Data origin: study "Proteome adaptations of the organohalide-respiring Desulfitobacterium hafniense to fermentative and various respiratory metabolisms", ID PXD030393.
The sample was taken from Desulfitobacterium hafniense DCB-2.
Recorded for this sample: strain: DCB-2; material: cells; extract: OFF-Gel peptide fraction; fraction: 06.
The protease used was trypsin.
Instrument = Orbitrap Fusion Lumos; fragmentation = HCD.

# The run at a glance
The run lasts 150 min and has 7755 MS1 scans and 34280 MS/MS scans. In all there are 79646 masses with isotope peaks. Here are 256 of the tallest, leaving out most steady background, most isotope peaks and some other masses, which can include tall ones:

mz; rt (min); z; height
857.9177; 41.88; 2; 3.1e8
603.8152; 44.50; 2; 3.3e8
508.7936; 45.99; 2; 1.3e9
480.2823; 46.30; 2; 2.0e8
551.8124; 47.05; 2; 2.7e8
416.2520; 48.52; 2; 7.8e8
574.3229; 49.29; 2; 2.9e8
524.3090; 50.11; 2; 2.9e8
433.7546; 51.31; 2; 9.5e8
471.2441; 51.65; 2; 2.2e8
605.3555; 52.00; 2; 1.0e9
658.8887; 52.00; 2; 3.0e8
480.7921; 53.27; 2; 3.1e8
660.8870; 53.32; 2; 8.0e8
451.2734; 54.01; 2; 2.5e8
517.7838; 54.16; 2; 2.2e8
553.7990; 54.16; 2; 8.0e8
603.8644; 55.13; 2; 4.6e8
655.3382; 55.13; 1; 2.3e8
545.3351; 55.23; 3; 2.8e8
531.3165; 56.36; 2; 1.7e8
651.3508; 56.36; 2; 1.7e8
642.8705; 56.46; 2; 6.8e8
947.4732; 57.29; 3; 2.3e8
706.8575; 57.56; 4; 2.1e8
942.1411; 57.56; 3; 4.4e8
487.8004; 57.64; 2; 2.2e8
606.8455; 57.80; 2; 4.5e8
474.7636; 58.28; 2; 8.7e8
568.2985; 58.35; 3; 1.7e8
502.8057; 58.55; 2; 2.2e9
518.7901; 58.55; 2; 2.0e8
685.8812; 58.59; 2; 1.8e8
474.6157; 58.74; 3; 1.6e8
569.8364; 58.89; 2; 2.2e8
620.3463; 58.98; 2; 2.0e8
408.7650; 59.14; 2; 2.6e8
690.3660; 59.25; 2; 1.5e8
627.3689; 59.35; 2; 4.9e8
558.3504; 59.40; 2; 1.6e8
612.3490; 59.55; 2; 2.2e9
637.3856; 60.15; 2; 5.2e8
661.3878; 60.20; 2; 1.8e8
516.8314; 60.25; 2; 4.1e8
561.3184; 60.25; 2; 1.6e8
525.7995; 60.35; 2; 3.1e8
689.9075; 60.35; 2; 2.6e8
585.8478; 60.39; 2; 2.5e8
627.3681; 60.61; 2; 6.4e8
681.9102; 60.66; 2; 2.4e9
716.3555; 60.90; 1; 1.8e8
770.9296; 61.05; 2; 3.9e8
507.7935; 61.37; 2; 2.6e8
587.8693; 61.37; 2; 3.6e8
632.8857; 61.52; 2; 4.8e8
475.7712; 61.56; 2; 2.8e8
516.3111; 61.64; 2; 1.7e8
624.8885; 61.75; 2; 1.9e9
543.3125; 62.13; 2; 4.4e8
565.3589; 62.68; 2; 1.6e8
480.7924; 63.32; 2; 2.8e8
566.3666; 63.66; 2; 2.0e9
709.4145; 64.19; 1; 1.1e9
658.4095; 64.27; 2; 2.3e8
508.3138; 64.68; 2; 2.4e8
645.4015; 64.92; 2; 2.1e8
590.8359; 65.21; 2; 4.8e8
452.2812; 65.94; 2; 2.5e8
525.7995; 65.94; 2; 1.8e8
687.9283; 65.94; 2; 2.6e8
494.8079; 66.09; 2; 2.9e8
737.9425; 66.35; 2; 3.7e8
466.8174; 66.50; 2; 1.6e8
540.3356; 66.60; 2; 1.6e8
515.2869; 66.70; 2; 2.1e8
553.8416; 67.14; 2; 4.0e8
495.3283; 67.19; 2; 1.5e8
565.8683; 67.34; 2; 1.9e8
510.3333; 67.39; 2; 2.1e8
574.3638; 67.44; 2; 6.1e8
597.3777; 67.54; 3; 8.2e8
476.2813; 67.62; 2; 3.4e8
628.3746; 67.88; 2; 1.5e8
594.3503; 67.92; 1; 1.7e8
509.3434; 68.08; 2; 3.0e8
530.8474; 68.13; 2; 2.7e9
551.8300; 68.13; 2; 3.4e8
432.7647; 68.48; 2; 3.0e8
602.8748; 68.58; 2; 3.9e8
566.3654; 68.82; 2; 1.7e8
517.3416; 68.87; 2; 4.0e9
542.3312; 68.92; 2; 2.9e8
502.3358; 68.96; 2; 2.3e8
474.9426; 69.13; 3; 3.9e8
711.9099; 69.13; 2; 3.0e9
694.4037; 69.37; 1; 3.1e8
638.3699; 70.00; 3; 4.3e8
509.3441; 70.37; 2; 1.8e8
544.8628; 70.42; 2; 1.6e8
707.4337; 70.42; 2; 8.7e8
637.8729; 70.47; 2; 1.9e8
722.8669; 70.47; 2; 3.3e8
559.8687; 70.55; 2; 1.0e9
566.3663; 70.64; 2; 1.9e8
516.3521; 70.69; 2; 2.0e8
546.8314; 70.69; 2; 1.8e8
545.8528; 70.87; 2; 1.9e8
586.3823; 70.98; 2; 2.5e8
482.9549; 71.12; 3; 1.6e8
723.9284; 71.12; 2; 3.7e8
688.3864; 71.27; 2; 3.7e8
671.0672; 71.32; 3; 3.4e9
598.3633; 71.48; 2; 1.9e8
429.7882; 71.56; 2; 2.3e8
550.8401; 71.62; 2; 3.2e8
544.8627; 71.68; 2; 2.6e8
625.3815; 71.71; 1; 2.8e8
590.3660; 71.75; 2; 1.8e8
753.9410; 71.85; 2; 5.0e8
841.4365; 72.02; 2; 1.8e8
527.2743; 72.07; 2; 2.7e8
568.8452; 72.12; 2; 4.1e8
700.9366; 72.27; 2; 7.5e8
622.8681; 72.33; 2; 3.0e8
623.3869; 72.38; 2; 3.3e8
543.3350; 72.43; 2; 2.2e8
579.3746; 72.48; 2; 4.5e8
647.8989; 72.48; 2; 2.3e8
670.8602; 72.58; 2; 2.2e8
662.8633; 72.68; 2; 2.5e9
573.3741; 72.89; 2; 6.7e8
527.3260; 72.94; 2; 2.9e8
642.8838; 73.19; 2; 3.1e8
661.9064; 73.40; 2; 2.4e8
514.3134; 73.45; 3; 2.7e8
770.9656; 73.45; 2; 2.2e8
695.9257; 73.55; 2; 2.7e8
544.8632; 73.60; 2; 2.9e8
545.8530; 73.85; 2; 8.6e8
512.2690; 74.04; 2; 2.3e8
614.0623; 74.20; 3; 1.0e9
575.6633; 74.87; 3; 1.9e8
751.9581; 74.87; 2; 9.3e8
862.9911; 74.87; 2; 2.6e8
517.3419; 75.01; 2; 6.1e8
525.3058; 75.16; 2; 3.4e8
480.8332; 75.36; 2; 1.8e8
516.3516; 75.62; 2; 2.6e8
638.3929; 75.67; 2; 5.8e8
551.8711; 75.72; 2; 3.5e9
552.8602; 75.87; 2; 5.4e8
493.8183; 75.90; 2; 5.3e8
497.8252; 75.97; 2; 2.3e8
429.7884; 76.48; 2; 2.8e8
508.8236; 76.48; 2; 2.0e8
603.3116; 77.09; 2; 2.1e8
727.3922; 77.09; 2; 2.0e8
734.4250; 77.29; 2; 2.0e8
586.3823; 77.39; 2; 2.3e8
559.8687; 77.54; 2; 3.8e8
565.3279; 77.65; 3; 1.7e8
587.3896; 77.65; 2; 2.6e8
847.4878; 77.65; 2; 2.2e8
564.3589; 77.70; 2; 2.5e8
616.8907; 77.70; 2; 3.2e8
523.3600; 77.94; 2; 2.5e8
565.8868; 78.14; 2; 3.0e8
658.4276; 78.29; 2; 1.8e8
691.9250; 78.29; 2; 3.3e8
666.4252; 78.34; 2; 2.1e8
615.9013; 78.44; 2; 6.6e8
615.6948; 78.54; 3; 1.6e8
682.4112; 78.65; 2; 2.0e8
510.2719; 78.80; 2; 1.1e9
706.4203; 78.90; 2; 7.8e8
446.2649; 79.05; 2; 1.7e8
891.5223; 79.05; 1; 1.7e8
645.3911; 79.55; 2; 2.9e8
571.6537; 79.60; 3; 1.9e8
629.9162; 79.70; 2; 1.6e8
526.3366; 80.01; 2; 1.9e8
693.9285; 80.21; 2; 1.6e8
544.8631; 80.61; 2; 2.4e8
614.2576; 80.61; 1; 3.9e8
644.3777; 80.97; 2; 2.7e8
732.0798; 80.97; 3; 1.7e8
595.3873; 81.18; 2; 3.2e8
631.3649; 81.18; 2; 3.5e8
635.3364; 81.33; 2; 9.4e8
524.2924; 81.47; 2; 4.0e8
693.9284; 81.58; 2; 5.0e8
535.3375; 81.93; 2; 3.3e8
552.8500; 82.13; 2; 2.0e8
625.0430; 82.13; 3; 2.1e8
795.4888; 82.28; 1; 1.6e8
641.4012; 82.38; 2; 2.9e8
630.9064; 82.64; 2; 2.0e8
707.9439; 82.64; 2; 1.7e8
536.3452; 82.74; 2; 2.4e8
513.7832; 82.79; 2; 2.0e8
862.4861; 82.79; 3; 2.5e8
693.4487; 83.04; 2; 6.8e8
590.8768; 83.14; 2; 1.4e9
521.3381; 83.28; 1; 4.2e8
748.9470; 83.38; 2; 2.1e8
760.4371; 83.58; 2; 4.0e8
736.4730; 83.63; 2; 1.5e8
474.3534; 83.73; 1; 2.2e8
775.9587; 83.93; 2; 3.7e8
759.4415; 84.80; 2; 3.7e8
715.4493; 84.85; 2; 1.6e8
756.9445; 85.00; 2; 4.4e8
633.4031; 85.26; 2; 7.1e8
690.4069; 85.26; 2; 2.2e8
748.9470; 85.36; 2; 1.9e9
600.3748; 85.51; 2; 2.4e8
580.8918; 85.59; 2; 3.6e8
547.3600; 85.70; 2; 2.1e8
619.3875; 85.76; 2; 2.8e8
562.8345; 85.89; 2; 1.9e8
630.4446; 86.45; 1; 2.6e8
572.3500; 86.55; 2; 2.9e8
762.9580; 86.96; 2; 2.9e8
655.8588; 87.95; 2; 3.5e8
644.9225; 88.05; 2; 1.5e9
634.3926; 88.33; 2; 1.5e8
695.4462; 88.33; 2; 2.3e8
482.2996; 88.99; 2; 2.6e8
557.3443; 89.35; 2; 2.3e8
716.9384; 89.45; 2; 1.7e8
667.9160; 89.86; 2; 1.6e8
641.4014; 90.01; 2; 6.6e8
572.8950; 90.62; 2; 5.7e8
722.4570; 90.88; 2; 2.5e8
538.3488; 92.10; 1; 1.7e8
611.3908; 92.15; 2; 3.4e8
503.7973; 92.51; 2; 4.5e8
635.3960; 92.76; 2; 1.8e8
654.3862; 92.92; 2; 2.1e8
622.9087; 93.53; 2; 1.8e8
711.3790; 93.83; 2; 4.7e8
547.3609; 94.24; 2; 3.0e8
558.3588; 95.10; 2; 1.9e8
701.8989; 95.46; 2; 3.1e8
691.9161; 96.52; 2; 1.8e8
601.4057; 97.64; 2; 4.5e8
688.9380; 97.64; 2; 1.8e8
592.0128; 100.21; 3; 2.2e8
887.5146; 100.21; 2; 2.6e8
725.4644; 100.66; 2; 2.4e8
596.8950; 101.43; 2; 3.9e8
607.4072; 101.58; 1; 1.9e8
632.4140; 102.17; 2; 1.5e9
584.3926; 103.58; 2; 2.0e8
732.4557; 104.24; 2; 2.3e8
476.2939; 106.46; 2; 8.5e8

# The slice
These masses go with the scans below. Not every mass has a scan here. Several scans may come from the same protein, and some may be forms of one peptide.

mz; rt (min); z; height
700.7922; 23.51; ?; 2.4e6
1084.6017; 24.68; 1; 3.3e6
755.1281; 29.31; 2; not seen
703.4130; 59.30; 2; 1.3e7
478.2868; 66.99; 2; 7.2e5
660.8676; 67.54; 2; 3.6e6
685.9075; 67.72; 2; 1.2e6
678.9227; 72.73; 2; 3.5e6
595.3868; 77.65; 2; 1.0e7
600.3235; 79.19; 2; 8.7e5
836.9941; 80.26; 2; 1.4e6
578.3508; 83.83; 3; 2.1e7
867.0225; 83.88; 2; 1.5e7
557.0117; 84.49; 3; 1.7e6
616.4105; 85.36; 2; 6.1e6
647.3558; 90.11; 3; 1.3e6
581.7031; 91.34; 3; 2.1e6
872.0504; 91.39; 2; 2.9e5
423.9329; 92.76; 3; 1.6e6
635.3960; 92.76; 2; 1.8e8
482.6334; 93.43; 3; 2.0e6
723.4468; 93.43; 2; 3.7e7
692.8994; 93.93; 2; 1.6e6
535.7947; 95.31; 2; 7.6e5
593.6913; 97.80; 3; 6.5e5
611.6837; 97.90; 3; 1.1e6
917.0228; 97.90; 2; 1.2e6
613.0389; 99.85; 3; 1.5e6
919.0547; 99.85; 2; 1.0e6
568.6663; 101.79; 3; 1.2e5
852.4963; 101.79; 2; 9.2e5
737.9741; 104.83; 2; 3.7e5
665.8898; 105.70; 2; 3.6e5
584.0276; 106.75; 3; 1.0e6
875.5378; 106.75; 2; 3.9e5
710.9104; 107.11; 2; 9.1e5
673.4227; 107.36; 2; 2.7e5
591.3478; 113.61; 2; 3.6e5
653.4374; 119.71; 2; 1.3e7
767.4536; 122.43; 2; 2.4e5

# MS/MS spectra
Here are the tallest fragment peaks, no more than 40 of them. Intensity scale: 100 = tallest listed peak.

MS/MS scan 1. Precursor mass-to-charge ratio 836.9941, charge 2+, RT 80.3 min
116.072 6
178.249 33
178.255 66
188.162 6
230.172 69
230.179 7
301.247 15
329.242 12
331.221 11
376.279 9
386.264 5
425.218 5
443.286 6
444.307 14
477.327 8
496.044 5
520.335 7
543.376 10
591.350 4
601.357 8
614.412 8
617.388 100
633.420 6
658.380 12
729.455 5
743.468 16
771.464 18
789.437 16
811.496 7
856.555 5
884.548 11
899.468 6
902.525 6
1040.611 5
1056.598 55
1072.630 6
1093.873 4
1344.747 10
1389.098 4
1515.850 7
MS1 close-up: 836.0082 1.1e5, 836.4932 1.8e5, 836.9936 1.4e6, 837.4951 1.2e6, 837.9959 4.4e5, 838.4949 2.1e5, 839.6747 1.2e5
Matches:
- [+229.1629]-VGGGTGLIGDPSGK[+229.1629] | near certain
Annotation: 617.388: y4 | 230.172: intact tag | 1056.598: b10 | 771.464: b7 | 789.437: y6 | 743.468: a7 | 301.247: a1 | 329.242: b1 | 658.380: b6 | 884.548: b8 | 1344.747: y13 | 376.279: y1 | 601.357: b5 | 520.335: y3 | 443.286: b3 | 902.525: y7 | 1072.630: y9 | 856.555: a8 | 386.264: b2

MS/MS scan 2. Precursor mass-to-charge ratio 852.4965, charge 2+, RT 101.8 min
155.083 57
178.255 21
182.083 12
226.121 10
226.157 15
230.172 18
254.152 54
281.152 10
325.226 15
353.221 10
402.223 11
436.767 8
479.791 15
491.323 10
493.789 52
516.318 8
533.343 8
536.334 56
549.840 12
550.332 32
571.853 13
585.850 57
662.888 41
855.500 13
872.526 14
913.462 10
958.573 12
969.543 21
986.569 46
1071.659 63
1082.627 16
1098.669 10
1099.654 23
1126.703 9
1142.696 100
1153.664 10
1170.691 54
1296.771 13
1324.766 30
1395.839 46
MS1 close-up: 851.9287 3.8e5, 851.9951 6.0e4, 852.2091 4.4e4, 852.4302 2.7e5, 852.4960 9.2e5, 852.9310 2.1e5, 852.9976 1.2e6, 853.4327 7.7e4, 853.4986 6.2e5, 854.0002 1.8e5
Matches:
- [+229.1629]-FRPIENIAPGVVY | near certain
Annotation: 1142.696: a8 | 1071.659: a7 | 155.083: int PG | 585.850: b8^2 | 254.152: int PGV | 1170.691: b8 | 493.789: b6^2 | 986.569: b6 | 662.888: b10^2 | 550.332: b7^2 | 1324.766: b10 | 1099.654: b7 | 969.543: b6-NH3 | 230.172: intact tag | 1082.627: b7-NH3 | 872.526: b5 | 855.500: b5-NH3 | 1296.771: a10 | 182.083: y1 | 958.573: a6 | 1153.664: b8-NH3 | 281.152: y2 | 353.221: int PGVV | 226.121: int APG | 533.343: b2 | 516.318: b2-NH3

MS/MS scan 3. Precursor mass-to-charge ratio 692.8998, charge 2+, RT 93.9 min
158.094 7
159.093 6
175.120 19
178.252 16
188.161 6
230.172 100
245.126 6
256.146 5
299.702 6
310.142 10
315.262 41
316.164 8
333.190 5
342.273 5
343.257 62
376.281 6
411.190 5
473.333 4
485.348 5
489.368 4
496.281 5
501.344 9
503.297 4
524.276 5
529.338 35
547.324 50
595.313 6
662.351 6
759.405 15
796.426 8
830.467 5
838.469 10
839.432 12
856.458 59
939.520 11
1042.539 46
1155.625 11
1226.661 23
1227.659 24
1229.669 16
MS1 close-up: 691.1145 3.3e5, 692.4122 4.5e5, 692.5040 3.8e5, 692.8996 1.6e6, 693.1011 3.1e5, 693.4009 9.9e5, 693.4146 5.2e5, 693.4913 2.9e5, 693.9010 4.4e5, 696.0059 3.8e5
Matches:
- [+229.1629]-IWPPDTLASR | near certain
Annotation: 230.172: intact tag | 343.257: b1 | 856.458: y8 | 547.324: y5 | 1042.539: y9 | 315.262: a1 | 529.338: b2 | 175.120: y1 | 759.405: y7 | 839.432: y8-NH3 | 939.520: b6 | 838.469: b5 | 310.142: int PPD | 501.344: a2 | 316.164: y3-NH3 | 158.094: y1-NH3 | 595.313: int PPDTLA | 159.093: imm W | 662.351: y6 | 245.126: y2-NH3 | 524.276: int PPDTL | 333.190: y3 | 411.190: int PPDT

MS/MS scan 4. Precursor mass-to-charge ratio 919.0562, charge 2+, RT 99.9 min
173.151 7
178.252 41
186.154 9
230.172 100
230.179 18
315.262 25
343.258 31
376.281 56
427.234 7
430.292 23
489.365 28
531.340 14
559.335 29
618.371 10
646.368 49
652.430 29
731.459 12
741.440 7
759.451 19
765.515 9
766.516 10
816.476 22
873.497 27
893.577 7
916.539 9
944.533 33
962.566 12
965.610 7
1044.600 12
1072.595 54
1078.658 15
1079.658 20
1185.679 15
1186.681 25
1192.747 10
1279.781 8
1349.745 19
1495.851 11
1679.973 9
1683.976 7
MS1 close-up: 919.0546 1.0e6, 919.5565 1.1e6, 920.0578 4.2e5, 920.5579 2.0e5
Matches:
- [+229.1629]-LSESLGGAQIYLK[+229.1629] | near certain
Annotation: 230.172: intact tag | 376.281: y1 | 1072.595: b9 | 646.368: b4 | 944.533: b8 | 343.258: b1 | 559.335: b3 | 652.430: y3 | 489.365: y2 | 873.497: b7 | 315.262: a1 | 430.292: b2 | 816.476: b6 | 1079.658: y8 iso1 | 759.451: b5 | 1185.679: b10 | 1078.658: y8 | 531.340: a3 | 1044.600: a9 | 731.459: a5 | 618.371: a4 | 765.515: y4 | 916.539: a8 | 741.440: b5-H2O | 893.577: y5

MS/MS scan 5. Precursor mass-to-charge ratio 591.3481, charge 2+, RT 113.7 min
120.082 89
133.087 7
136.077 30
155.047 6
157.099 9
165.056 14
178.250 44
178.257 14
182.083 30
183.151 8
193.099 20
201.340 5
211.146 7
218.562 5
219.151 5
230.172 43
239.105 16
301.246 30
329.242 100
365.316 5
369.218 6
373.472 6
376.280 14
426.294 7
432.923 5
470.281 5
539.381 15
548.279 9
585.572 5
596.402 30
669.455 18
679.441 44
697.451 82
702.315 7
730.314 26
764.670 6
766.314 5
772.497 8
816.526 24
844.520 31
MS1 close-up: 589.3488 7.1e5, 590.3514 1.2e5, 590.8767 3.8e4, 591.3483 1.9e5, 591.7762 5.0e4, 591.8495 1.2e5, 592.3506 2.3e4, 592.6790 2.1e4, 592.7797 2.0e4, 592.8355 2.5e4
Matches:
- [+229.1629]-VPIGTFVGY | near certain
Annotation: 329.242: b1 | 120.082: imm F | 697.451: b5 | 679.441: b5-H2O | 230.172: intact tag | 844.520: b6 | 596.402: b4 | 182.083: y1 | 301.246: a1 | 136.077: imm Y | 816.526: a6 | 669.455: a5 | 239.105: y2 | 539.381: b3 | 157.099: int VG | 183.151: int PI-CO | 211.146: int PI | 426.294: b2 | 369.218: int PIGT

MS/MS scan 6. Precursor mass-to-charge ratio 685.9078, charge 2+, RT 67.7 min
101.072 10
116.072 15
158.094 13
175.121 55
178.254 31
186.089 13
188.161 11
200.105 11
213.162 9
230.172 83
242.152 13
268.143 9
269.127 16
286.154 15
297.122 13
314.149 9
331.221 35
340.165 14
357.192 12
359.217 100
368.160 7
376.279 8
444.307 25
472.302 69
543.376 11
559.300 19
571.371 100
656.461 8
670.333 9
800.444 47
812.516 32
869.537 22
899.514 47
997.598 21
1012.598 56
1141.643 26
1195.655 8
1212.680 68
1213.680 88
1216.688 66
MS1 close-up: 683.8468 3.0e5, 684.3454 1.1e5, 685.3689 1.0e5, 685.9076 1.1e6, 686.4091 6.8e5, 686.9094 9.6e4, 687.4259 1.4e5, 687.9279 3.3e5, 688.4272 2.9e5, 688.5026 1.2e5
Matches:
- [+229.1629]-EIVLQGQAQR | near certain
Annotation: 359.217: b1 | 571.371: b3 | 230.172: intact tag | 472.302: b2 | 1012.598: y9 | 175.121: y1 | 899.514: y8 | 800.444: y7 | 331.221: a1 | 812.516: b5 | 444.307: a2 | 869.537: b6 | 997.598: b7 | 559.300: y5 | 286.154: y2-NH3 | 158.094: y1-NH3 | 186.089: int QG | 242.152: int LQ | 357.192: y3-NH3 | 200.105: int QA | 543.376: a3 | 101.072: imm Q | 670.333: y6-NH3 | 314.149: int QGQ | 213.162: int IV

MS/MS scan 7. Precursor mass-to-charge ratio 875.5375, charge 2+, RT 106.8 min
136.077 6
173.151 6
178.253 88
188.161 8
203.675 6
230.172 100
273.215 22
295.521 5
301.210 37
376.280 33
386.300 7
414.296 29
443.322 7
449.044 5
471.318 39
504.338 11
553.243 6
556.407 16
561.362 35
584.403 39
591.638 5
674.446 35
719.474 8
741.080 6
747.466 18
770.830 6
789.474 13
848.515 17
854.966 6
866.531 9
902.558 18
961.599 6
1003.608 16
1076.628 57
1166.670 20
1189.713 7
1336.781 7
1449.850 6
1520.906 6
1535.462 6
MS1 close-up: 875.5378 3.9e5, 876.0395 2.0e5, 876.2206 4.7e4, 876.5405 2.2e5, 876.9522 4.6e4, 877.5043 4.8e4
Matches:
- [+229.1629]-ALGLYTLDIGQK[+229.1629] | near certain
Annotation: 230.172: intact tag | 1076.628: b8 | 471.318: b3 | 584.403: b4 | 301.210: b1 | 561.362: y3 | 674.446: y4 | 376.280: y1 | 414.296: b2 | 273.215: a1 | 1166.670: y8 | 747.466: b5 | 902.558: y6 | 848.515: b6 | 556.407: a4 | 1003.608: y7 | 789.474: y5 | 504.338: y2 | 866.531: precursor-H2O^2 | 719.474: a5 | 1336.781: y10 | 1189.713: b9 | 386.300: a2 | 443.322: a3 | 961.599: b7 | 136.077: imm Y

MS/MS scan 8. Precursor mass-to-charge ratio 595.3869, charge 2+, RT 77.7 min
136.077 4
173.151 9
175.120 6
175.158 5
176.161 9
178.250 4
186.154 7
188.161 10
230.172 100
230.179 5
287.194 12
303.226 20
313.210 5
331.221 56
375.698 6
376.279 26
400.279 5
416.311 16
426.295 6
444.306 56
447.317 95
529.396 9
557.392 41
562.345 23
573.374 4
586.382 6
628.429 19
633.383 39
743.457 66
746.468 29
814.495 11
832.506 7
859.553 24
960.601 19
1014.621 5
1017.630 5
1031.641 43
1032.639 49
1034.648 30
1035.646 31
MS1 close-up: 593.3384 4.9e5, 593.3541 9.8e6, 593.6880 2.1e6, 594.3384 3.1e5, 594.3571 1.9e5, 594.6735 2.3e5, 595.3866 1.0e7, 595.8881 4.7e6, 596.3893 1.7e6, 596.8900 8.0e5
Matches:
- [+229.1629]-TLLADAK[+229.1629] | near certain
Annotation: 230.172: intact tag | 447.317: y2 | 743.457: b5 | 444.306: b2 | 331.221: b1 | 557.392: b3 | 633.383: y4 | 746.468: y5 | 376.279: y1 | 859.553: y6 | 562.345: y3 | 303.226: a1 | 628.429: b4 | 416.311: a2 | 814.495: b6 | 529.396: a3 | 426.295: b2-H2O | 586.382: precursor-H2O^2

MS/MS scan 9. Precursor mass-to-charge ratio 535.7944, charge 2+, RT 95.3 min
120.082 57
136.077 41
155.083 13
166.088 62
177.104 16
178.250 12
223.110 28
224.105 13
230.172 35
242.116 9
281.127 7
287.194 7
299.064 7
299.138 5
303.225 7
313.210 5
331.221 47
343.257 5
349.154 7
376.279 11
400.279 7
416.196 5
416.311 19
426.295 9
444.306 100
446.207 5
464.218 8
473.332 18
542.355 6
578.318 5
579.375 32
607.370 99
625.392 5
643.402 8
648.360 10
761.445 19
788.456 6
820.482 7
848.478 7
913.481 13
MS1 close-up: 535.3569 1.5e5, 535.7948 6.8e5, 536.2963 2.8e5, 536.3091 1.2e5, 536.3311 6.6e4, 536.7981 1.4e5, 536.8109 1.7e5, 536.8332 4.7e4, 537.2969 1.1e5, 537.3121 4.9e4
Matches:
- [+229.1629]-TLYPGSGF | near certain
Annotation: 444.306: b2 | 607.370: b3 | 166.088: y1 | 120.082: imm F | 331.221: b1 | 136.077: imm Y | 230.172: intact tag | 579.375: a3 | 223.110: y2 | 416.311: a2 | 761.445: b5 | 155.083: int PG | 224.105: int PGS-H2O | 426.295: b2-H2O | 242.116: int PGS | 464.218: y5 | 303.225: a1 | 820.482: a6 | 349.154: y4-H2O | 848.478: b6 | 446.207: y5-H2O | 299.138: int PGSG

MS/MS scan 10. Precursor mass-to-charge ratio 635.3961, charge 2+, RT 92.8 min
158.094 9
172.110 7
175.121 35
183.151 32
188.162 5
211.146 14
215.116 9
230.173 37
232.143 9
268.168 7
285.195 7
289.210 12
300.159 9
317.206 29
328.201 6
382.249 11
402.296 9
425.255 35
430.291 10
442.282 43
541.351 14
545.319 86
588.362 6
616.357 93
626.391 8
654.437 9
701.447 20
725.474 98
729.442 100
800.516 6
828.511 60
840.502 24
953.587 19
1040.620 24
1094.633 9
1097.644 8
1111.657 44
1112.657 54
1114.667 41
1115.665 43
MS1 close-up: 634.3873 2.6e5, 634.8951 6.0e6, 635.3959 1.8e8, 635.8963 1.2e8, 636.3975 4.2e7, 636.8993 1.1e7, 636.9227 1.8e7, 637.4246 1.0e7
Matches:
- [+229.1629]-SIDAIVPIGR | near certain
Annotation: 729.442: b5 | 725.474: y7 | 616.357: b4 | 545.319: b3 | 828.511: b6 | 442.282: y4 | 230.173: intact tag | 425.255: y4-NH3 | 175.121: y1 | 183.151: int PI-CO | 317.206: b1 | 840.502: y8 | 701.447: a5 | 953.587: y9 | 211.146: int PI | 541.351: y5 | 289.210: a1 | 430.291: b2 | 232.143: y2 | 300.159: int IDA | 654.437: y6 | 215.116: y2-NH3 | 158.094: y1-NH3 | 402.296: a2 | 626.391: precursor-H2O^2 | 268.168: int PIG | 328.201: y3-NH3 | 800.516: a6 | 588.362: a4

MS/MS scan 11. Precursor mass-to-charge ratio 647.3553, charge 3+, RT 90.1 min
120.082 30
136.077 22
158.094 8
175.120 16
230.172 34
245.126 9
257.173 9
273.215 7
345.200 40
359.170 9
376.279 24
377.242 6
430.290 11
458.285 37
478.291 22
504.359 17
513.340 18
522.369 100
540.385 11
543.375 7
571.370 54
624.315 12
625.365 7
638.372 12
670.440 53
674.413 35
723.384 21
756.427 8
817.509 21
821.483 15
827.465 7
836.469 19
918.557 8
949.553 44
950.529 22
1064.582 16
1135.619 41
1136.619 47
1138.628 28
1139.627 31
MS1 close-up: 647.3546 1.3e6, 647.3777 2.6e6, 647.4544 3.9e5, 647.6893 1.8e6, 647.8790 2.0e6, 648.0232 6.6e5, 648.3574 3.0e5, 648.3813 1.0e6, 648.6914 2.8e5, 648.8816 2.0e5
Matches:
- [+229.1629]-FTPVFEYANEHK[+229.1629] | near certain
Annotation: 674.413: b4 | 230.172: intact tag | 120.082: imm F | 376.279: y1 | 950.529: b6 | 136.077: imm Y | 478.291: b2 | 513.340: y2 | 821.483: b5 | 257.173: y2^2 | 756.427: y4 | 827.465: y5 | 377.242: b1
Probably mixed in: [+229.1629]-DLIVFTNSR, 2+, precursor 647.38. Ions: 175.120: y1 | 458.285: b2 | 571.370: b3 | 624.315: y5 | 670.440: b4 | 723.384: y6 | 817.509: b5 | 836.469: y7 | 918.557: b6 | 949.553: y8

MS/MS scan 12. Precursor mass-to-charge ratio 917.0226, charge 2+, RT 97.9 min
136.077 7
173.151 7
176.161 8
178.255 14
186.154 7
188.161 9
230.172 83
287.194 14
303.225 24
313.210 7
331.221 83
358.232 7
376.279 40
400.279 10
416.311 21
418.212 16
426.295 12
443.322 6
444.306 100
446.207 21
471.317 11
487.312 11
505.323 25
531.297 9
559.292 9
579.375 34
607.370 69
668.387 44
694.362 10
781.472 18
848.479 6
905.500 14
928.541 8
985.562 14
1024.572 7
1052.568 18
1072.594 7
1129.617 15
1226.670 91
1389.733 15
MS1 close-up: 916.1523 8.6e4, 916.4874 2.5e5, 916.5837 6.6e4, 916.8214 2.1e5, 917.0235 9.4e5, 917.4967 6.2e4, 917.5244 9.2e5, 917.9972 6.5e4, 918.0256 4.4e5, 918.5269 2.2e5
Relative to scan 9, the neutral mass is about 762.46 Da heavier. Shared peaks include that scan's b1, b2, b3 and b6. Shifted by that mass: that scan's y1 to 928.541 (y5 here), y2 to 985.562 (y6 here), y5 to 1226.670 (y9 here).
Matches:
- [+229.1629]-TLYPGSGFIYEK[+229.1629] | near certain
Annotation: 444.306: b2 | 1226.670: y9 | 230.172: intact tag | 331.221: b1 | 607.370: b3 | 668.387: y3 | 376.279: y1 | 579.375: a3 | 505.323: y2 | 303.225: a1 | 416.311: a2 | 446.207: int PGSGF | 781.472: y4 | 1052.568: b8 | 1389.733: y10 | 1129.617: y8 | 985.562: y6 | 905.500: b7 | 426.295: b2-H2O | 487.312: y2-H2O | 559.292: int PGSGFI | 928.541: y5 | 1024.572: a8 | 136.077: imm Y | 1072.594: y7 | 848.479: b6

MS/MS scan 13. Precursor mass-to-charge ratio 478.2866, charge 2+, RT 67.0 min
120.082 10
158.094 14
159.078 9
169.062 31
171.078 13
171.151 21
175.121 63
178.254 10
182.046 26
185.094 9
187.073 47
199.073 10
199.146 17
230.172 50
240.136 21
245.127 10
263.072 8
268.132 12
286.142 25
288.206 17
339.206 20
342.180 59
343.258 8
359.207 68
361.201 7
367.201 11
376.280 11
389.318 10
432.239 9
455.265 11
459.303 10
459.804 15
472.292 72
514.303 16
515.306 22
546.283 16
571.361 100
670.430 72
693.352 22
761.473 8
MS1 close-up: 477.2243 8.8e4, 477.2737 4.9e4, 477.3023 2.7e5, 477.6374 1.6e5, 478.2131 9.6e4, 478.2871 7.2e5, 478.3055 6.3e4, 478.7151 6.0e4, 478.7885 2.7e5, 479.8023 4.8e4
Matches:
- EGVVVLPSR | near certain
Annotation: 571.361: y5 | 670.430: y6 | 472.292: y4 | 359.207: y3 | 175.121: y1 | 342.180: y3-NH3 | 187.073: b2 | 169.062: b2-H2O | 286.142: b3 | 171.151: int VV-CO | 199.146: int VV | 158.094: y1-NH3 | 268.132: b3-H2O | 367.201: b4-H2O | 455.265: y4-NH3 | 245.127: y2-NH3 | 185.094: int PS | 159.078: a2

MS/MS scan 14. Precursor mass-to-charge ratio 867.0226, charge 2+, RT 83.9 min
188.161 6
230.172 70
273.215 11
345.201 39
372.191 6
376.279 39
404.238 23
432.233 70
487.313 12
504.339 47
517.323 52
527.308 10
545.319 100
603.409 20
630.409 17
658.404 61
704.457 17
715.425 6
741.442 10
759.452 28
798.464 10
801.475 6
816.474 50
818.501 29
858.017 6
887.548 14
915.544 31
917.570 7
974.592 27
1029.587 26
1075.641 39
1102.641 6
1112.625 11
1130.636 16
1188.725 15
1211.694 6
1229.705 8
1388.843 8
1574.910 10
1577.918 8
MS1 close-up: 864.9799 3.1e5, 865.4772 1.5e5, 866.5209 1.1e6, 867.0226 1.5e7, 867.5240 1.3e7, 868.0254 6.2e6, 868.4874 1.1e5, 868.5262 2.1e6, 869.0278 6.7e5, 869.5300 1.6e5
Matches:
- [+229.1629]-DSLITGVNTVQK[+229.1629] | near certain
Annotation: 545.319: b3 | 230.172: intact tag | 432.233: b2 | 658.404: b4 | 517.323: a3 | 816.474: b6 | 504.339: y2 | 376.279: y1 | 345.201: b1 | 1075.641: y8 | 915.544: b7 | 818.501: y5 | 759.452: b5 | 974.592: y7 | 1029.587: b8 | 404.238: a2 | 603.409: y3 | 704.457: y4 | 630.409: a4 | 1130.636: b9 | 1188.725: y9 | 887.548: a7 | 487.313: y2-NH3 | 1112.625: b9-H2O | 798.464: b6-H2O | 527.308: b3-H2O | 741.442: b5-H2O | 1388.843: y11 | 1229.705: b10 | 917.570: y6 | 1211.694: b10-H2O | 801.475: y5-NH3 | 858.017: precursor-H2O^2 | 1102.641: a9 | 372.191: int TGVN

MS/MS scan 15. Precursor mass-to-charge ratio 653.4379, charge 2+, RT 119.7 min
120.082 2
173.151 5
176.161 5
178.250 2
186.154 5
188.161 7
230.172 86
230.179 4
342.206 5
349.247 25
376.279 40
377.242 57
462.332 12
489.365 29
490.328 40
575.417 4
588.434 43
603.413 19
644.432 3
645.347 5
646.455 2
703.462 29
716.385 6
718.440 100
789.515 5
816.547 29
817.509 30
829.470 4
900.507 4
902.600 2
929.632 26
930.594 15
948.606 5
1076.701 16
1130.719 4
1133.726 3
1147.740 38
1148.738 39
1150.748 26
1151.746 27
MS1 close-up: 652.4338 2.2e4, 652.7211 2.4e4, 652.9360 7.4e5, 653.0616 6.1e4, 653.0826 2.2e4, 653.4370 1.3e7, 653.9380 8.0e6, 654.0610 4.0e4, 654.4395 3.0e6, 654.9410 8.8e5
Matches:
- [+229.1629]-FLLDVLK[+229.1629] | near certain
Annotation: 718.440: b4 | 230.172: intact tag | 377.242: b1 | 588.434: y3 | 490.328: b2 | 376.279: y1 | 817.509: b5 | 489.365: y2 | 703.462: y4 | 816.547: y5 | 929.632: y6 | 349.247: a1 | 603.413: b3 | 930.594: b6 | 462.332: a2 | 342.206: int LLD | 789.515: a5 | 575.417: a3 | 644.432: precursor-H2O^2 | 902.600: a6 | 120.082: imm F

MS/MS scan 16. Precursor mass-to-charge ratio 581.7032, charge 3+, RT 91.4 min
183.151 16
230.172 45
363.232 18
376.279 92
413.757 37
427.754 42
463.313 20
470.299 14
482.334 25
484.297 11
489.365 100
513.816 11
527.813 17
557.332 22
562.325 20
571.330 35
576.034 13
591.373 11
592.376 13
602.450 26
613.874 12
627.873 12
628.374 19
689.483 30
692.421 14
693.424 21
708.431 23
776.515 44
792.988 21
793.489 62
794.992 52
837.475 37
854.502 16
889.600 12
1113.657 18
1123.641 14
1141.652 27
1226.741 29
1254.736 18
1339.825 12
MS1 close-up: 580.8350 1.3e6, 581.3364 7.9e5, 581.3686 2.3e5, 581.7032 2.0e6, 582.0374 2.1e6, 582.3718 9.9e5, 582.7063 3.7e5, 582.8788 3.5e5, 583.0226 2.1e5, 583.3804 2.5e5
Matches:
- [+229.1629]-LRPEEISSIIK[+229.1629] | near certain
Annotation: 489.365: y2 | 376.279: y1 | 230.172: intact tag | 776.515: y5 | 427.754: b5^2 | 837.475: b5-NH3 | 571.330: b8^2 | 689.483: y4 | 1226.741: y9-H2O | 1141.652: b8 | 602.450: y3 | 482.334: b2-NH3 | 708.431: b4-NH3 | 562.325: b8-H2O^2 | 628.374: b9^2 iso1 | 363.232: b4^2 | 1254.736: b9 | 1113.657: a8 | 527.813: b7^2 | 854.502: b5 | 1123.641: b8-H2O | 627.873: b9^2 | 613.874: y9-H2O^2 | 889.600: y6 | 484.297: b6^2

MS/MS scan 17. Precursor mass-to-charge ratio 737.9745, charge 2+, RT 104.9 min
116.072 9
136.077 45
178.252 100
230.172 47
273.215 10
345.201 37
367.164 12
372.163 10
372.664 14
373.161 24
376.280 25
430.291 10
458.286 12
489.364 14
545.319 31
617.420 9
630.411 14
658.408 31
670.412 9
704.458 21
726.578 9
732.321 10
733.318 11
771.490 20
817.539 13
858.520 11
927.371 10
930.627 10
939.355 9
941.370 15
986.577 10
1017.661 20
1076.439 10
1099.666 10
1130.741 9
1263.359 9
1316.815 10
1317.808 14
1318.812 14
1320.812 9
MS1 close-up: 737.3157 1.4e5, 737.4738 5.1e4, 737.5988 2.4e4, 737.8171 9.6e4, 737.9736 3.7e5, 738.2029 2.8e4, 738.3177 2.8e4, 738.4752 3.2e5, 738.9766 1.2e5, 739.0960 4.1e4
Matches:
- [+229.1629]-DISLLSQLK[+229.1629] | near certain
Annotation: 230.172: intact tag | 345.201: b1 | 545.319: b3 | 658.408: b4 | 376.280: y1 | 704.458: y4 | 771.490: b5 | 1017.661: y7 | 489.364: y2 | 630.411: a4 | 817.539: y5 | 458.286: b2 | 858.520: b6 | 1099.666: b8 | 986.577: b7 | 430.291: a2 | 930.627: y6 | 617.420: y3 | 1130.741: y8

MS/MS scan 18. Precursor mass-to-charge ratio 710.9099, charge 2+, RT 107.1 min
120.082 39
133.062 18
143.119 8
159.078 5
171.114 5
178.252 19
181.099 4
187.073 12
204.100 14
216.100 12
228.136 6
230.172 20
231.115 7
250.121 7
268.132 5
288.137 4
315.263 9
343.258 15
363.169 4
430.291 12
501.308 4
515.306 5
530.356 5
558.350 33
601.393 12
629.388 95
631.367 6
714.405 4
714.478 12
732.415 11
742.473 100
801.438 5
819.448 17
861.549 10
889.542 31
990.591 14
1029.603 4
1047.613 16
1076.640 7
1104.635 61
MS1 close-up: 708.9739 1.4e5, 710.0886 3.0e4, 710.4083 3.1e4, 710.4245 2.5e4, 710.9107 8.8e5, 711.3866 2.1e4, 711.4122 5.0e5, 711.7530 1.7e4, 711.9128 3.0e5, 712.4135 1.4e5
Matches:
- [+229.1629]-ISQALFTGGIAN | near certain
Annotation: 742.473: b5 | 629.388: b4 | 1104.635: b9 | 120.082: imm F | 558.350: b3 | 889.542: b6 | 230.172: intact tag | 133.062: y1 | 1047.613: b8 | 343.258: b1 | 204.100: y2 | 990.591: b7 | 430.291: b2 | 187.073: y2-NH3 | 714.478: a5 | 216.100: int SQ | 601.393: a4 | 861.549: a6 | 315.263: a1 | 143.119: int GI-CO | 1076.640: a9 | 228.136: int GGI | 171.114: int GI | 159.078: int TG | 530.356: a3 | 1029.603: b8-H2O | 363.169: int FTGG

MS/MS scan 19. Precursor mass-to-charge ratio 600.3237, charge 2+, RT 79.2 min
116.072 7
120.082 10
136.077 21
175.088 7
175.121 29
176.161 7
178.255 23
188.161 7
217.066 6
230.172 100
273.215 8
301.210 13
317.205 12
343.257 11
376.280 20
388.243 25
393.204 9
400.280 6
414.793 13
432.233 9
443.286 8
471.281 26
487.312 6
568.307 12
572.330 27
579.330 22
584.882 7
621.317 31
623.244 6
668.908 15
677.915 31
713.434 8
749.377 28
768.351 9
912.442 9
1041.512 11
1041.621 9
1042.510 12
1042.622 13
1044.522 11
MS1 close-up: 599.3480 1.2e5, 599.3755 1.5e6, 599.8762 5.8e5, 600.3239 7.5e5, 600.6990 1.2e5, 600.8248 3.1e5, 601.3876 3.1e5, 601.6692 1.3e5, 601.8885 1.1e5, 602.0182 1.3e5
Matches:
- [+229.1629]-M[+31.9898]LDQYLR | very likely
Annotation: 230.172: intact tag | 621.317: b3 | 175.121: y1 | 749.377: b4 | 579.330: y4 | 136.077: imm Y | 393.204: b1 | 912.442: b5

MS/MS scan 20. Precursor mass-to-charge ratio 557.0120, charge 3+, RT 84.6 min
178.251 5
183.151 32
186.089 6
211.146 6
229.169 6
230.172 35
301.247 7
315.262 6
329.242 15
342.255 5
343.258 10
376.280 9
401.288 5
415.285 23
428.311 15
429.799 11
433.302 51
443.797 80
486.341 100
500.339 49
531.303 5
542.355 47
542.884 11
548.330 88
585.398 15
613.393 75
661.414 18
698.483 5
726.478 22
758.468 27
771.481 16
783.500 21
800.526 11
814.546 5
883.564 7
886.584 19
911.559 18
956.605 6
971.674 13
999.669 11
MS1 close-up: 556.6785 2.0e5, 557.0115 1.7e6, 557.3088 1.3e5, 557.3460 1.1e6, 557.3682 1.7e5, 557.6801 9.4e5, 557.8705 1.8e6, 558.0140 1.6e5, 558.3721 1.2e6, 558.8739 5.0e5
Matches:
- [+229.1629]-VVNALGQPIDGK[+229.1629] | near certain
Annotation: 548.330: y3 | 613.393: b4 | 433.302: y2 | 542.355: b3 | 230.172: intact tag | 183.151: int PI-CO | 758.468: y5 | 726.478: b5 | 783.500: b6 | 911.559: b7 | 661.414: y4 | 329.242: b1 | 585.398: a4 | 428.311: b2 | 376.280: y1 | 883.564: a7 | 301.247: a1 | 211.146: int PI | 186.089: int NA | 531.303: y3-NH3 | 698.483: a5

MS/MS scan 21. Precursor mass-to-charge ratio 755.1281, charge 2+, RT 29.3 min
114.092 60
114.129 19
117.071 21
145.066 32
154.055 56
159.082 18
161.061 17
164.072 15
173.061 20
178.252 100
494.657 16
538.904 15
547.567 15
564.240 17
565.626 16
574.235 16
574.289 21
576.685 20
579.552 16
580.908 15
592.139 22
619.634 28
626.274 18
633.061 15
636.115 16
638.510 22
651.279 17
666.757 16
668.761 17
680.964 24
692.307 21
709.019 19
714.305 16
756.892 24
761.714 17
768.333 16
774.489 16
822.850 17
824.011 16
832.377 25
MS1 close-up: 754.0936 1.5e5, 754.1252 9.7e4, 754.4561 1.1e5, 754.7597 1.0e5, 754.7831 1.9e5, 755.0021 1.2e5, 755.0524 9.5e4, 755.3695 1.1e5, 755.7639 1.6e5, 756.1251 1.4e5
Matches: unassigned

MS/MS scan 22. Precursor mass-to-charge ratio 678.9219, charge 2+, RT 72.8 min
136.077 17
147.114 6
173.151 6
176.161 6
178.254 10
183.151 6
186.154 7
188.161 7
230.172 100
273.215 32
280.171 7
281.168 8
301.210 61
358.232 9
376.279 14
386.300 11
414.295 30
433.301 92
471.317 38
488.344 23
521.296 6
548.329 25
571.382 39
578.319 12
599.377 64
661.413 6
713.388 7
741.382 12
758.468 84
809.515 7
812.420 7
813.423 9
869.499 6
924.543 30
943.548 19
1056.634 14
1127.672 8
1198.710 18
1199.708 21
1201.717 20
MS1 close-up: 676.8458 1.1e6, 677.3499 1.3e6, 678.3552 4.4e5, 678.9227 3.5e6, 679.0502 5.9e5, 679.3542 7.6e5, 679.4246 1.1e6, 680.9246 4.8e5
Relative to scan 20, the neutral mass is about 312.18 Da lighter. Recurring here: that scan's y1, y2, y3, y4 and y5. Shifted by that mass: that scan's b4 to 301.210 (b1 here), b5 to 414.295 (b2 here), b6 to 471.317 (b3 here), b7 to 599.377 (b4 here).
Matches:
- [+229.1629]-ALGQPIDGK[+229.1629] | near certain
Annotation: 230.172: intact tag | 433.301: y2 | 758.468: y5 | 599.377: b4 | 301.210: b1 | 571.382: a4 | 471.317: b3 | 273.215: a1 | 414.295: b2 | 924.543: b7 | 548.329: y3 | 943.548: y7 | 1056.634: y8 | 376.279: y1 | 386.300: a2 | 809.515: b6 | 661.413: y4 | 869.499: y6-NH3

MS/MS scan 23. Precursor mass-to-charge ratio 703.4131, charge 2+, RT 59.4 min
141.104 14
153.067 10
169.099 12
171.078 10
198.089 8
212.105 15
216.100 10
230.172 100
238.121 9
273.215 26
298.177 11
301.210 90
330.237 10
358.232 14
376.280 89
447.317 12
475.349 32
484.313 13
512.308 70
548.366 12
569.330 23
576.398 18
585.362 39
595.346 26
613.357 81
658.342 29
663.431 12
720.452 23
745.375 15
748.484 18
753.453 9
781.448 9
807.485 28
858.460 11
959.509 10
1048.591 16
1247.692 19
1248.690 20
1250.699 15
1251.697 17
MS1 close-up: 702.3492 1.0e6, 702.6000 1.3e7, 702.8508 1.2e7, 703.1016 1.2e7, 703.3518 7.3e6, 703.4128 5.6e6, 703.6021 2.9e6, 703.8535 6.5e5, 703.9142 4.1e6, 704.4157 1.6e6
Matches:
- [+229.1629]-QGQDSLTAK[+229.1629] | near certain
Annotation: 230.172: intact tag | 376.280: y1 | 658.342: b4 | 748.484: y5 | 1048.591: y8 | 745.375: b5 | 358.232: b1 | 548.366: y3 | 447.317: y2 | 858.460: b6 | 330.237: a1 | 959.509: b7

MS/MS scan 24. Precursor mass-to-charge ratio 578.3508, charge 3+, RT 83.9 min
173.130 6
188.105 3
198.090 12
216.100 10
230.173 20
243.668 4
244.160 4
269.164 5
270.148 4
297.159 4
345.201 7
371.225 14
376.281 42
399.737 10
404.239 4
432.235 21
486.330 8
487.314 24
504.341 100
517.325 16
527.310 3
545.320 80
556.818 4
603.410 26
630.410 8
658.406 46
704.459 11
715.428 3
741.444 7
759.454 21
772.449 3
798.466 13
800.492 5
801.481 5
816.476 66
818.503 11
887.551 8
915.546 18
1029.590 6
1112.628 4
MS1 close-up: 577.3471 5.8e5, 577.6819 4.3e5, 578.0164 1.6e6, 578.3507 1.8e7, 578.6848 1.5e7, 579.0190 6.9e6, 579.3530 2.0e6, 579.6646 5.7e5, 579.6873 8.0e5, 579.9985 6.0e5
The same neutral mass as scan 14, at another charge and at about the same time. The peaks in common include scan 14's b6, b7, b8, y1, y2, y3, y4 and y5.
Matches:
- [+229.1629]-DSLITGVNTVQK[+229.1629] | near certain
Annotation: 504.341: y2 | 545.320: b3 | 816.476: b6 | 658.406: b4 | 376.281: y1 | 603.410: y3 | 487.314: y2-NH3 | 432.235: b2 | 759.454: b5 | 230.173: intact tag | 915.546: b7 | 517.325: a3 | 798.466: b6-H2O | 198.090: int NT-H2O | 704.459: y4 | 818.503: y5 | 216.100: int NT | 486.330: y2-H2O | 630.410: a4 | 887.551: a7 | 345.201: b1 | 741.444: b5-H2O | 1029.590: b8 | 801.481: y5-NH3 | 800.492: y5-H2O | 244.160: y2-NH3^2 | 404.239: a2 | 1112.628: b9-H2O | 527.310: b3-H2O | 188.105: int NT-CO

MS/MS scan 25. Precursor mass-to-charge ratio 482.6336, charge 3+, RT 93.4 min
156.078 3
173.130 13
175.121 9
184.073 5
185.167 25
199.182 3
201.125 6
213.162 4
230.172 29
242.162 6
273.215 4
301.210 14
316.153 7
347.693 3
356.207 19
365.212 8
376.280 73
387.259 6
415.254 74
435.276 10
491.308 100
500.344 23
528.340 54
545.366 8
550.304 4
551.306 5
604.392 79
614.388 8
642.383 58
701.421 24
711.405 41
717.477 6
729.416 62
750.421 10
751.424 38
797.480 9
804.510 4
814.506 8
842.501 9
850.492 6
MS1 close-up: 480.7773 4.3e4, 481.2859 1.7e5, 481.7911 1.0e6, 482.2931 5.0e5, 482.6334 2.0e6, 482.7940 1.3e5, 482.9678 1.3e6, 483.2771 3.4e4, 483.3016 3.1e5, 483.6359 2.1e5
Matches:
- [+229.1629]-ANLNSLLDK[+229.1629] | near certain
Annotation: 491.308: y2 | 604.392: y3 | 415.254: b2 | 376.280: y1 | 729.416: b5 | 642.383: b4 | 528.340: b3 | 711.405: b5-H2O | 230.172: intact tag | 701.421: a5 | 500.344: a3 | 301.210: b1 | 173.130: int SL-CO | 842.501: b6 | 614.388: a4 | 814.506: a6 | 387.259: a2 | 717.477: y4 | 201.125: int SL | 273.215: a1 | 804.510: y5

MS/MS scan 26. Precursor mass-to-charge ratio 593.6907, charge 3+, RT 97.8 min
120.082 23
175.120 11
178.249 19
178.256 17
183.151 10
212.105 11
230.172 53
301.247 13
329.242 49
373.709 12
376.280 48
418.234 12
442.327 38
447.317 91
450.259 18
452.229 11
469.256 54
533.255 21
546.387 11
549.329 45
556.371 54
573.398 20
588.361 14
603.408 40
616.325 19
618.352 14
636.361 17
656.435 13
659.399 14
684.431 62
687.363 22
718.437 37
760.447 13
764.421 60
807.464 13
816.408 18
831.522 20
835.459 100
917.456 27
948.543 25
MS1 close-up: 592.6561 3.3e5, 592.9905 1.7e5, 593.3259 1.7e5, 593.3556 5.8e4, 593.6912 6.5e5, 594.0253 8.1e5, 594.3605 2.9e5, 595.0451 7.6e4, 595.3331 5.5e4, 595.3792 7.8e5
Matches:
- [+229.1629]-YGVSQAILDGVAK[+229.1629] | near certain
Annotation: 835.459: b6 | 447.317: y2 | 764.421: b5 | 230.172: intact tag | 376.280: y1 | 549.329: b3 | 603.408: y4 | 718.437: y5 | 948.543: b7 | 831.522: y6 | 450.259: b2 | 636.361: b4 | 618.352: b4-H2O | 807.464: a6 | 546.387: y3

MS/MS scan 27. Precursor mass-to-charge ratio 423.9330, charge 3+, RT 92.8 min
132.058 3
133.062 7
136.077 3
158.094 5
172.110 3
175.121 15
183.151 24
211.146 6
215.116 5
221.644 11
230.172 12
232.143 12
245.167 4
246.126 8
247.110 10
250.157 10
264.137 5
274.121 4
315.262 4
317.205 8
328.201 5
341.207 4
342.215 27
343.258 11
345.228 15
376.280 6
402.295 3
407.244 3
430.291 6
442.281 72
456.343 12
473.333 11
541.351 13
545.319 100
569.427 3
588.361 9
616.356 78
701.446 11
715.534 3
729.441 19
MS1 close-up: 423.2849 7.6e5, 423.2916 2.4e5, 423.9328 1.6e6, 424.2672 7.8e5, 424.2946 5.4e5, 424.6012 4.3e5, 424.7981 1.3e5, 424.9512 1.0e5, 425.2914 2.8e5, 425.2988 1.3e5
The same neutral mass as scan 10, in a different charge state and at about the same time. Recurring here: scan 10's b2, b3, b4, b5, y1, y2, y4 and y5.
Matches:
- [+229.1629]-SIDAIVPIGR | near certain
Annotation: 545.319: b3 | 616.356: b4 | 442.281: y4 | 183.151: int PI-CO | 729.441: b5 | 175.121: y1 | 345.228: y3 | 541.351: y5 | 230.172: intact tag | 232.143: y2 | 221.644: y4^2 | 701.446: a5 | 588.361: a4 | 317.205: b1 | 211.146: int PI | 430.291: b2 | 215.116: y2-NH3 | 158.094: y1-NH3 | 328.201: y3-NH3 | 402.295: a2

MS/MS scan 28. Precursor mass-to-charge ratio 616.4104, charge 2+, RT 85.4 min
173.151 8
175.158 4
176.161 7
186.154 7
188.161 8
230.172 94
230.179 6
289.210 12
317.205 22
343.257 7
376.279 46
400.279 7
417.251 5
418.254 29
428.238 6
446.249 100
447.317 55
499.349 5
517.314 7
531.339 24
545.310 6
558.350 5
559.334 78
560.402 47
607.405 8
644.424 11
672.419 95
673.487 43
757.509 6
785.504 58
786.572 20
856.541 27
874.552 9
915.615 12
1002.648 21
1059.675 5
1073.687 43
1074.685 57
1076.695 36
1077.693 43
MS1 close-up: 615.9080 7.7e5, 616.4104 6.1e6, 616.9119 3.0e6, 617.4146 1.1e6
Matches:
- [+229.1629]-SEILLAK[+229.1629] | near certain
Annotation: 446.249: b2 | 672.419: b4 | 230.172: intact tag | 559.334: b3 | 785.504: b5 | 447.317: y2 | 560.402: y3 | 376.279: y1 | 673.487: y4 | 418.254: a2 | 856.541: b6 | 531.339: a3 | 317.205: b1 | 786.572: y5 | 289.210: a1 | 915.615: y6 | 644.424: a4 | 607.405: precursor-H2O^2 | 757.509: a5 | 428.238: b2-H2O

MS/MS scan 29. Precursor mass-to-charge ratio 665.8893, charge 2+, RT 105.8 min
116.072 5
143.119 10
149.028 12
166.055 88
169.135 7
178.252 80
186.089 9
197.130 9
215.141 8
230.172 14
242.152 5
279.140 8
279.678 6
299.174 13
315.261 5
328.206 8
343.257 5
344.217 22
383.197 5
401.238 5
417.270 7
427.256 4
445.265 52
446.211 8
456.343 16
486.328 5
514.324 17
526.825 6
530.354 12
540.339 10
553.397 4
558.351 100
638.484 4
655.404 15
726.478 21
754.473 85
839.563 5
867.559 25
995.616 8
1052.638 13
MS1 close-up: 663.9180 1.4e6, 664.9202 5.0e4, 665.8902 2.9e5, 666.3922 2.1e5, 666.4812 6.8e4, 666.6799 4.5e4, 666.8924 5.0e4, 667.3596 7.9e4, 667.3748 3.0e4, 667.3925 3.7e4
Matches:
- [+229.1629]-NTLPVLQGIM[+15.9949] | near certain
Annotation: 558.351: b3 | 166.055: y1 | 754.473: b5 | 445.265: b2 | 867.559: b6 | 344.217: b1 | 726.478: a5 | 655.404: b4 | 230.172: intact tag | 1052.638: b8 | 299.174: int LQG | 530.354: a3 | 540.339: b3-H2O | 186.089: int QG | 197.130: int PV | 279.140: y2 | 215.141: y2-CH4SO | 995.616: b7 | 446.211: y4-H2O | 169.135: int PV-CO | 417.270: a2 | 242.152: int LQ | 839.563: a6 | 427.256: b2-H2O

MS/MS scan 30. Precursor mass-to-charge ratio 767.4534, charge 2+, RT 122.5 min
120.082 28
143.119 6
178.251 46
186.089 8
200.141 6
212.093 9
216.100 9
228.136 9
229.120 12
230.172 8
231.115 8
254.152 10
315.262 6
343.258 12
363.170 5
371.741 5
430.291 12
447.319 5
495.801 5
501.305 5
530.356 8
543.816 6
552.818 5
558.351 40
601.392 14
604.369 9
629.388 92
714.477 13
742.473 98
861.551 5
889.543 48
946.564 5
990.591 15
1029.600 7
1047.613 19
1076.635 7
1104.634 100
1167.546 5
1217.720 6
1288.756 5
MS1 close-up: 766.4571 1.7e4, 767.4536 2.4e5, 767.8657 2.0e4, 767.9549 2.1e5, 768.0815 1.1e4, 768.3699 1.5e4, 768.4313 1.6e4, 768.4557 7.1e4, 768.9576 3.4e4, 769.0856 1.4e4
Compared with scan 18, this peptide measures about 113.09 Da heavier. The peaks in common include scan 18's b2, b3, b4, b5, b6, b7, b8 and b9.
Matches:
- [+229.1629]-ISQALFTGGIANL | near certain
Annotation: 1104.634: b9 | 742.473: b5 | 629.388: b4 | 889.543: b6 | 558.351: b3 | 120.082: imm F | 1047.613: b8 | 990.591: b7 | 601.392: a4 | 714.477: a5 | 343.258: b1 | 430.291: b2 | 229.120: y2-NH3 | 216.100: int SQ | 228.136: y2-H2O | 230.172: intact tag | 530.356: a3 | 186.089: int AN | 1076.635: a9 | 1029.600: b8-H2O | 1217.720: b10 | 315.262: a1 | 363.170: int FTGG | 861.551: a6 | 1288.756: b11

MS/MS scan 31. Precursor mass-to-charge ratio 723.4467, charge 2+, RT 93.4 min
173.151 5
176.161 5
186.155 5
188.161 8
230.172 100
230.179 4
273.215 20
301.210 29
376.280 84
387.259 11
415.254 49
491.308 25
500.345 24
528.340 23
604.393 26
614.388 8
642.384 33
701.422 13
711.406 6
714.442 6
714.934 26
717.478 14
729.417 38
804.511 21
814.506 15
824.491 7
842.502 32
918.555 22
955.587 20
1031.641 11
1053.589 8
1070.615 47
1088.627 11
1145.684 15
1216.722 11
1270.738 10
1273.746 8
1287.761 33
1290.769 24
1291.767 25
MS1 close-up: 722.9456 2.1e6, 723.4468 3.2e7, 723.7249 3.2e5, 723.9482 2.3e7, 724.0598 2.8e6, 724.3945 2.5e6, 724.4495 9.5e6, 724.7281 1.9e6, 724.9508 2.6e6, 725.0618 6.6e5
Same neutral mass as scan 25, at another charge and at about the same time. Recurring here: scan 25's b4, b5, b6, y1, y2, y3, y4 and y5.
Matches:
- [+229.1629]-ANLNSLLDK[+229.1629] | near certain
Annotation: 230.172: intact tag | 376.280: y1 | 415.254: b2 | 1070.615: b8 | 729.417: b5 | 642.384: b4 | 842.502: b6 | 301.210: b1 | 604.393: y3 | 714.934: precursor-NH3^2 | 491.308: y2 | 500.345: a3 | 528.340: b3 | 918.555: y6 | 804.511: y5 | 273.215: a1 | 955.587: b7 | 814.506: a6 | 1145.684: y8 | 717.478: y4 | 701.422: a5 | 1031.641: y7 | 387.259: a2 | 614.388: a4 | 1053.589: b8-NH3 | 824.491: b6-H2O | 714.442: precursor-H2O^2 | 711.406: b5-H2O

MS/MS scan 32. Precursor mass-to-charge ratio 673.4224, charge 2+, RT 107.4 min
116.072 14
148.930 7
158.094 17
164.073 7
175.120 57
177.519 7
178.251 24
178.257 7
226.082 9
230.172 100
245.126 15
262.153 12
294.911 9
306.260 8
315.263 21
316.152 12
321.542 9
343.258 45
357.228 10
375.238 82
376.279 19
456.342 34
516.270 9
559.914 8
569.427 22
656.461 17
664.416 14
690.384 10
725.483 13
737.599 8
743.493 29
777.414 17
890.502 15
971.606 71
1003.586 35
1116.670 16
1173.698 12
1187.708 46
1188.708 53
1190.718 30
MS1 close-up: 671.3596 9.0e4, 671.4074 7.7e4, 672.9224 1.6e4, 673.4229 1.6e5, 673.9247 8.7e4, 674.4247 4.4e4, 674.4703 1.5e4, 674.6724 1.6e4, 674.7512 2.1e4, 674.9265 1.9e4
Matches:
- [+229.1629]-LLLSSLDISR | near certain
Annotation: 230.172: intact tag | 375.238: y3 | 971.606: b7 | 175.120: y1 | 343.258: b1 | 1003.586: y9 | 456.342: b2 | 743.493: b5 | 569.427: b3 | 315.263: a1 | 656.461: b4 | 158.094: y1-NH3 | 777.414: y7 | 245.126: y2-NH3 | 890.502: y8 | 664.416: precursor-H2O^2 | 725.483: b5-H2O | 262.153: y2 | 316.152: int SLD | 690.384: y6 | 357.228: y3-H2O

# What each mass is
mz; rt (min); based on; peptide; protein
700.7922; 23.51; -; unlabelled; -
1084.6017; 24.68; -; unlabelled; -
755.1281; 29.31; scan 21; unlabelled; -
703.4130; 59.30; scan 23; [+229.1629]-QGQDSLTAK[+229.1629]; TRAP dicarboxylate transporter-DctP subunit (B8G183)
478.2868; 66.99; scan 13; EGVVVLPSR; Beta sliding clamp (B8FXW7)
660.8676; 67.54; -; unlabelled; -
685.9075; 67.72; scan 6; [+229.1629]-EIVLQGQAQR; Ribonuclease, Rne/Rng family (B8FUS4)
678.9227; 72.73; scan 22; [+229.1629]-ALGQPIDGK[+229.1629]; atpA
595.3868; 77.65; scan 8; [+229.1629]-TLLADAK[+229.1629]; Glycosyl transferase group 1 (B8FWJ9)
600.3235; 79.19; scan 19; [+229.1629]-M[+31.9898]LDQYLR; Phage shock protein A, PspA (B8G2I5)
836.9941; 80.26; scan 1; [+229.1629]-VGGGTGLIGDPSGK[+229.1629]; tyrS
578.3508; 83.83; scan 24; [+229.1629]-DSLITGVNTVQK[+229.1629]; Beta sliding clamp (B8FXW7)
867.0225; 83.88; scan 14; [+229.1629]-DSLITGVNTVQK[+229.1629]; Beta sliding clamp (B8FXW7)
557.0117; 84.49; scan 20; [+229.1629]-VVNALGQPIDGK[+229.1629]; atpA
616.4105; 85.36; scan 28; [+229.1629]-SEILLAK[+229.1629]; Glycosyl transferase group 1 (B8FWJ9)
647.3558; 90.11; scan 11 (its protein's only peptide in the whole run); [+229.1629]-FTPVFEYANEHK[+229.1629]; von Willebrand factor type A (B8FRU0) (rests on one peptide)
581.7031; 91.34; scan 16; [+229.1629]-LRPEEISSIIK[+229.1629]; atpA
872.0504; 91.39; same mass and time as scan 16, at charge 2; [+229.1629]-LRPEEISSIIK[+229.1629]; atpA
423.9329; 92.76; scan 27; [+229.1629]-SIDAIVPIGR; atpA
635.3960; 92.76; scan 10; [+229.1629]-SIDAIVPIGR; atpA
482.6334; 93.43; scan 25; [+229.1629]-ANLNSLLDK[+229.1629]; Phage shock protein A, PspA (B8G2I5)
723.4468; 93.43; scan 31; [+229.1629]-ANLNSLLDK[+229.1629]; Phage shock protein A, PspA (B8G2I5)
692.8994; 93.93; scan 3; [+229.1629]-IWPPDTLASR; TRAP dicarboxylate transporter-DctP subunit (B8G183)
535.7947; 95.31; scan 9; [+229.1629]-TLYPGSGF; Histone deacetylase superfamily (B8FWE7)
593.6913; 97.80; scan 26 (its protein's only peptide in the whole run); [+229.1629]-YGVSQAILDGVAK[+229.1629]; methylaspartate ammonia-lyase (B8FVK3) (rests on one peptide)
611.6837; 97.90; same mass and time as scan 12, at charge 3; [+229.1629]-TLYPGSGFIYEK[+229.1629]; Histone deacetylase superfamily (B8FWE7)
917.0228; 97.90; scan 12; [+229.1629]-TLYPGSGFIYEK[+229.1629]; Histone deacetylase superfamily (B8FWE7)
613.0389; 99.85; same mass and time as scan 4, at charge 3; [+229.1629]-LSESLGGAQIYLK[+229.1629]; trpB
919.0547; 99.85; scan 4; [+229.1629]-LSESLGGAQIYLK[+229.1629]; trpB
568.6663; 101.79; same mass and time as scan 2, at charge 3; [+229.1629]-FRPIENIAPGVVY; atpA
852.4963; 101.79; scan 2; [+229.1629]-FRPIENIAPGVVY; atpA
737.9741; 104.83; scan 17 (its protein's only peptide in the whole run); [+229.1629]-DISLLSQLK[+229.1629]; HTH-type transcriptional regulatory protein TyrR (B8G1Q9) (rests on one peptide)
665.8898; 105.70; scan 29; [+229.1629]-NTLPVLQGIM[+15.9949]; Beta sliding clamp (B8FXW7)
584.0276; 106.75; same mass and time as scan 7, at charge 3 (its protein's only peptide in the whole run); [+229.1629]-ALGLYTLDIGQK[+229.1629]; NAD-dependent glycerol-3-phosphate dehydrogenase domain protein (B8FZD9) (rests on one peptide)
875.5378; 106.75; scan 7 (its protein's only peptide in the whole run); [+229.1629]-ALGLYTLDIGQK[+229.1629]; NAD-dependent glycerol-3-phosphate dehydrogenase domain protein (B8FZD9) (rests on one peptide)
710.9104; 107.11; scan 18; [+229.1629]-ISQALFTGGIAN; tyrS
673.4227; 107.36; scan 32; [+229.1629]-LLLSSLDISR; Orn/Lys/Arg decarboxylase major region (B8FZG6)
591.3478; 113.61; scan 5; [+229.1629]-VPIGTFVGY; Alanine racemase (B8FZ85)
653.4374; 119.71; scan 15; [+229.1629]-FLLDVLK[+229.1629]; Beta sliding clamp (B8FXW7)
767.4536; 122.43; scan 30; [+229.1629]-ISQALFTGGIANL; tyrS

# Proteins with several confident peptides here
- Scans 1, 18 and 30: 3 peptides of Tyrosine--tRNA ligase (tyrS, B8G0N6). These scans cover residues 68-81 and 319-331 of its 420 residues.
- Scans 2, 10, 16, 20, 22 and 27: 5 peptides of ATP synthase subunit alpha (atpA, B8FZ36). These scans cover residues 3-13, 107-118, 126-138 and 152-161 of its 502 residues.
- Scans 3 and 23: 2 peptides of TRAP dicarboxylate transporter-DctP subunit (Dhaf_1241, B8G183). These scans cover residues 162-171 and 332-340 of its 385 residues.
- Scans 8 and 28: 2 peptides of Glycosyl transferase group 1 (Dhaf_4496, B8FWJ9). These scans cover residues 137-143 and 331-337 of its 374 residues.
- Scans 9 and 12: 2 peptides of Histone deacetylase superfamily (Dhaf_2733, B8FWE7). These scans cover residues 175-186 of its 441 residues.
- Scans 13, 14, 15, 24 and 29: 4 peptides of Beta sliding clamp (Dhaf_0002, B8FXW7). These scans cover residues 8-19, 25-34, 64-72 and 323-329 of its 367 residues.
- Scans 19, 25 and 31: 2 peptides of Phage shock protein A, PspA (Dhaf_3317, B8G2I5). These scans cover residues 13-21 and 28-34 of its 222 residues.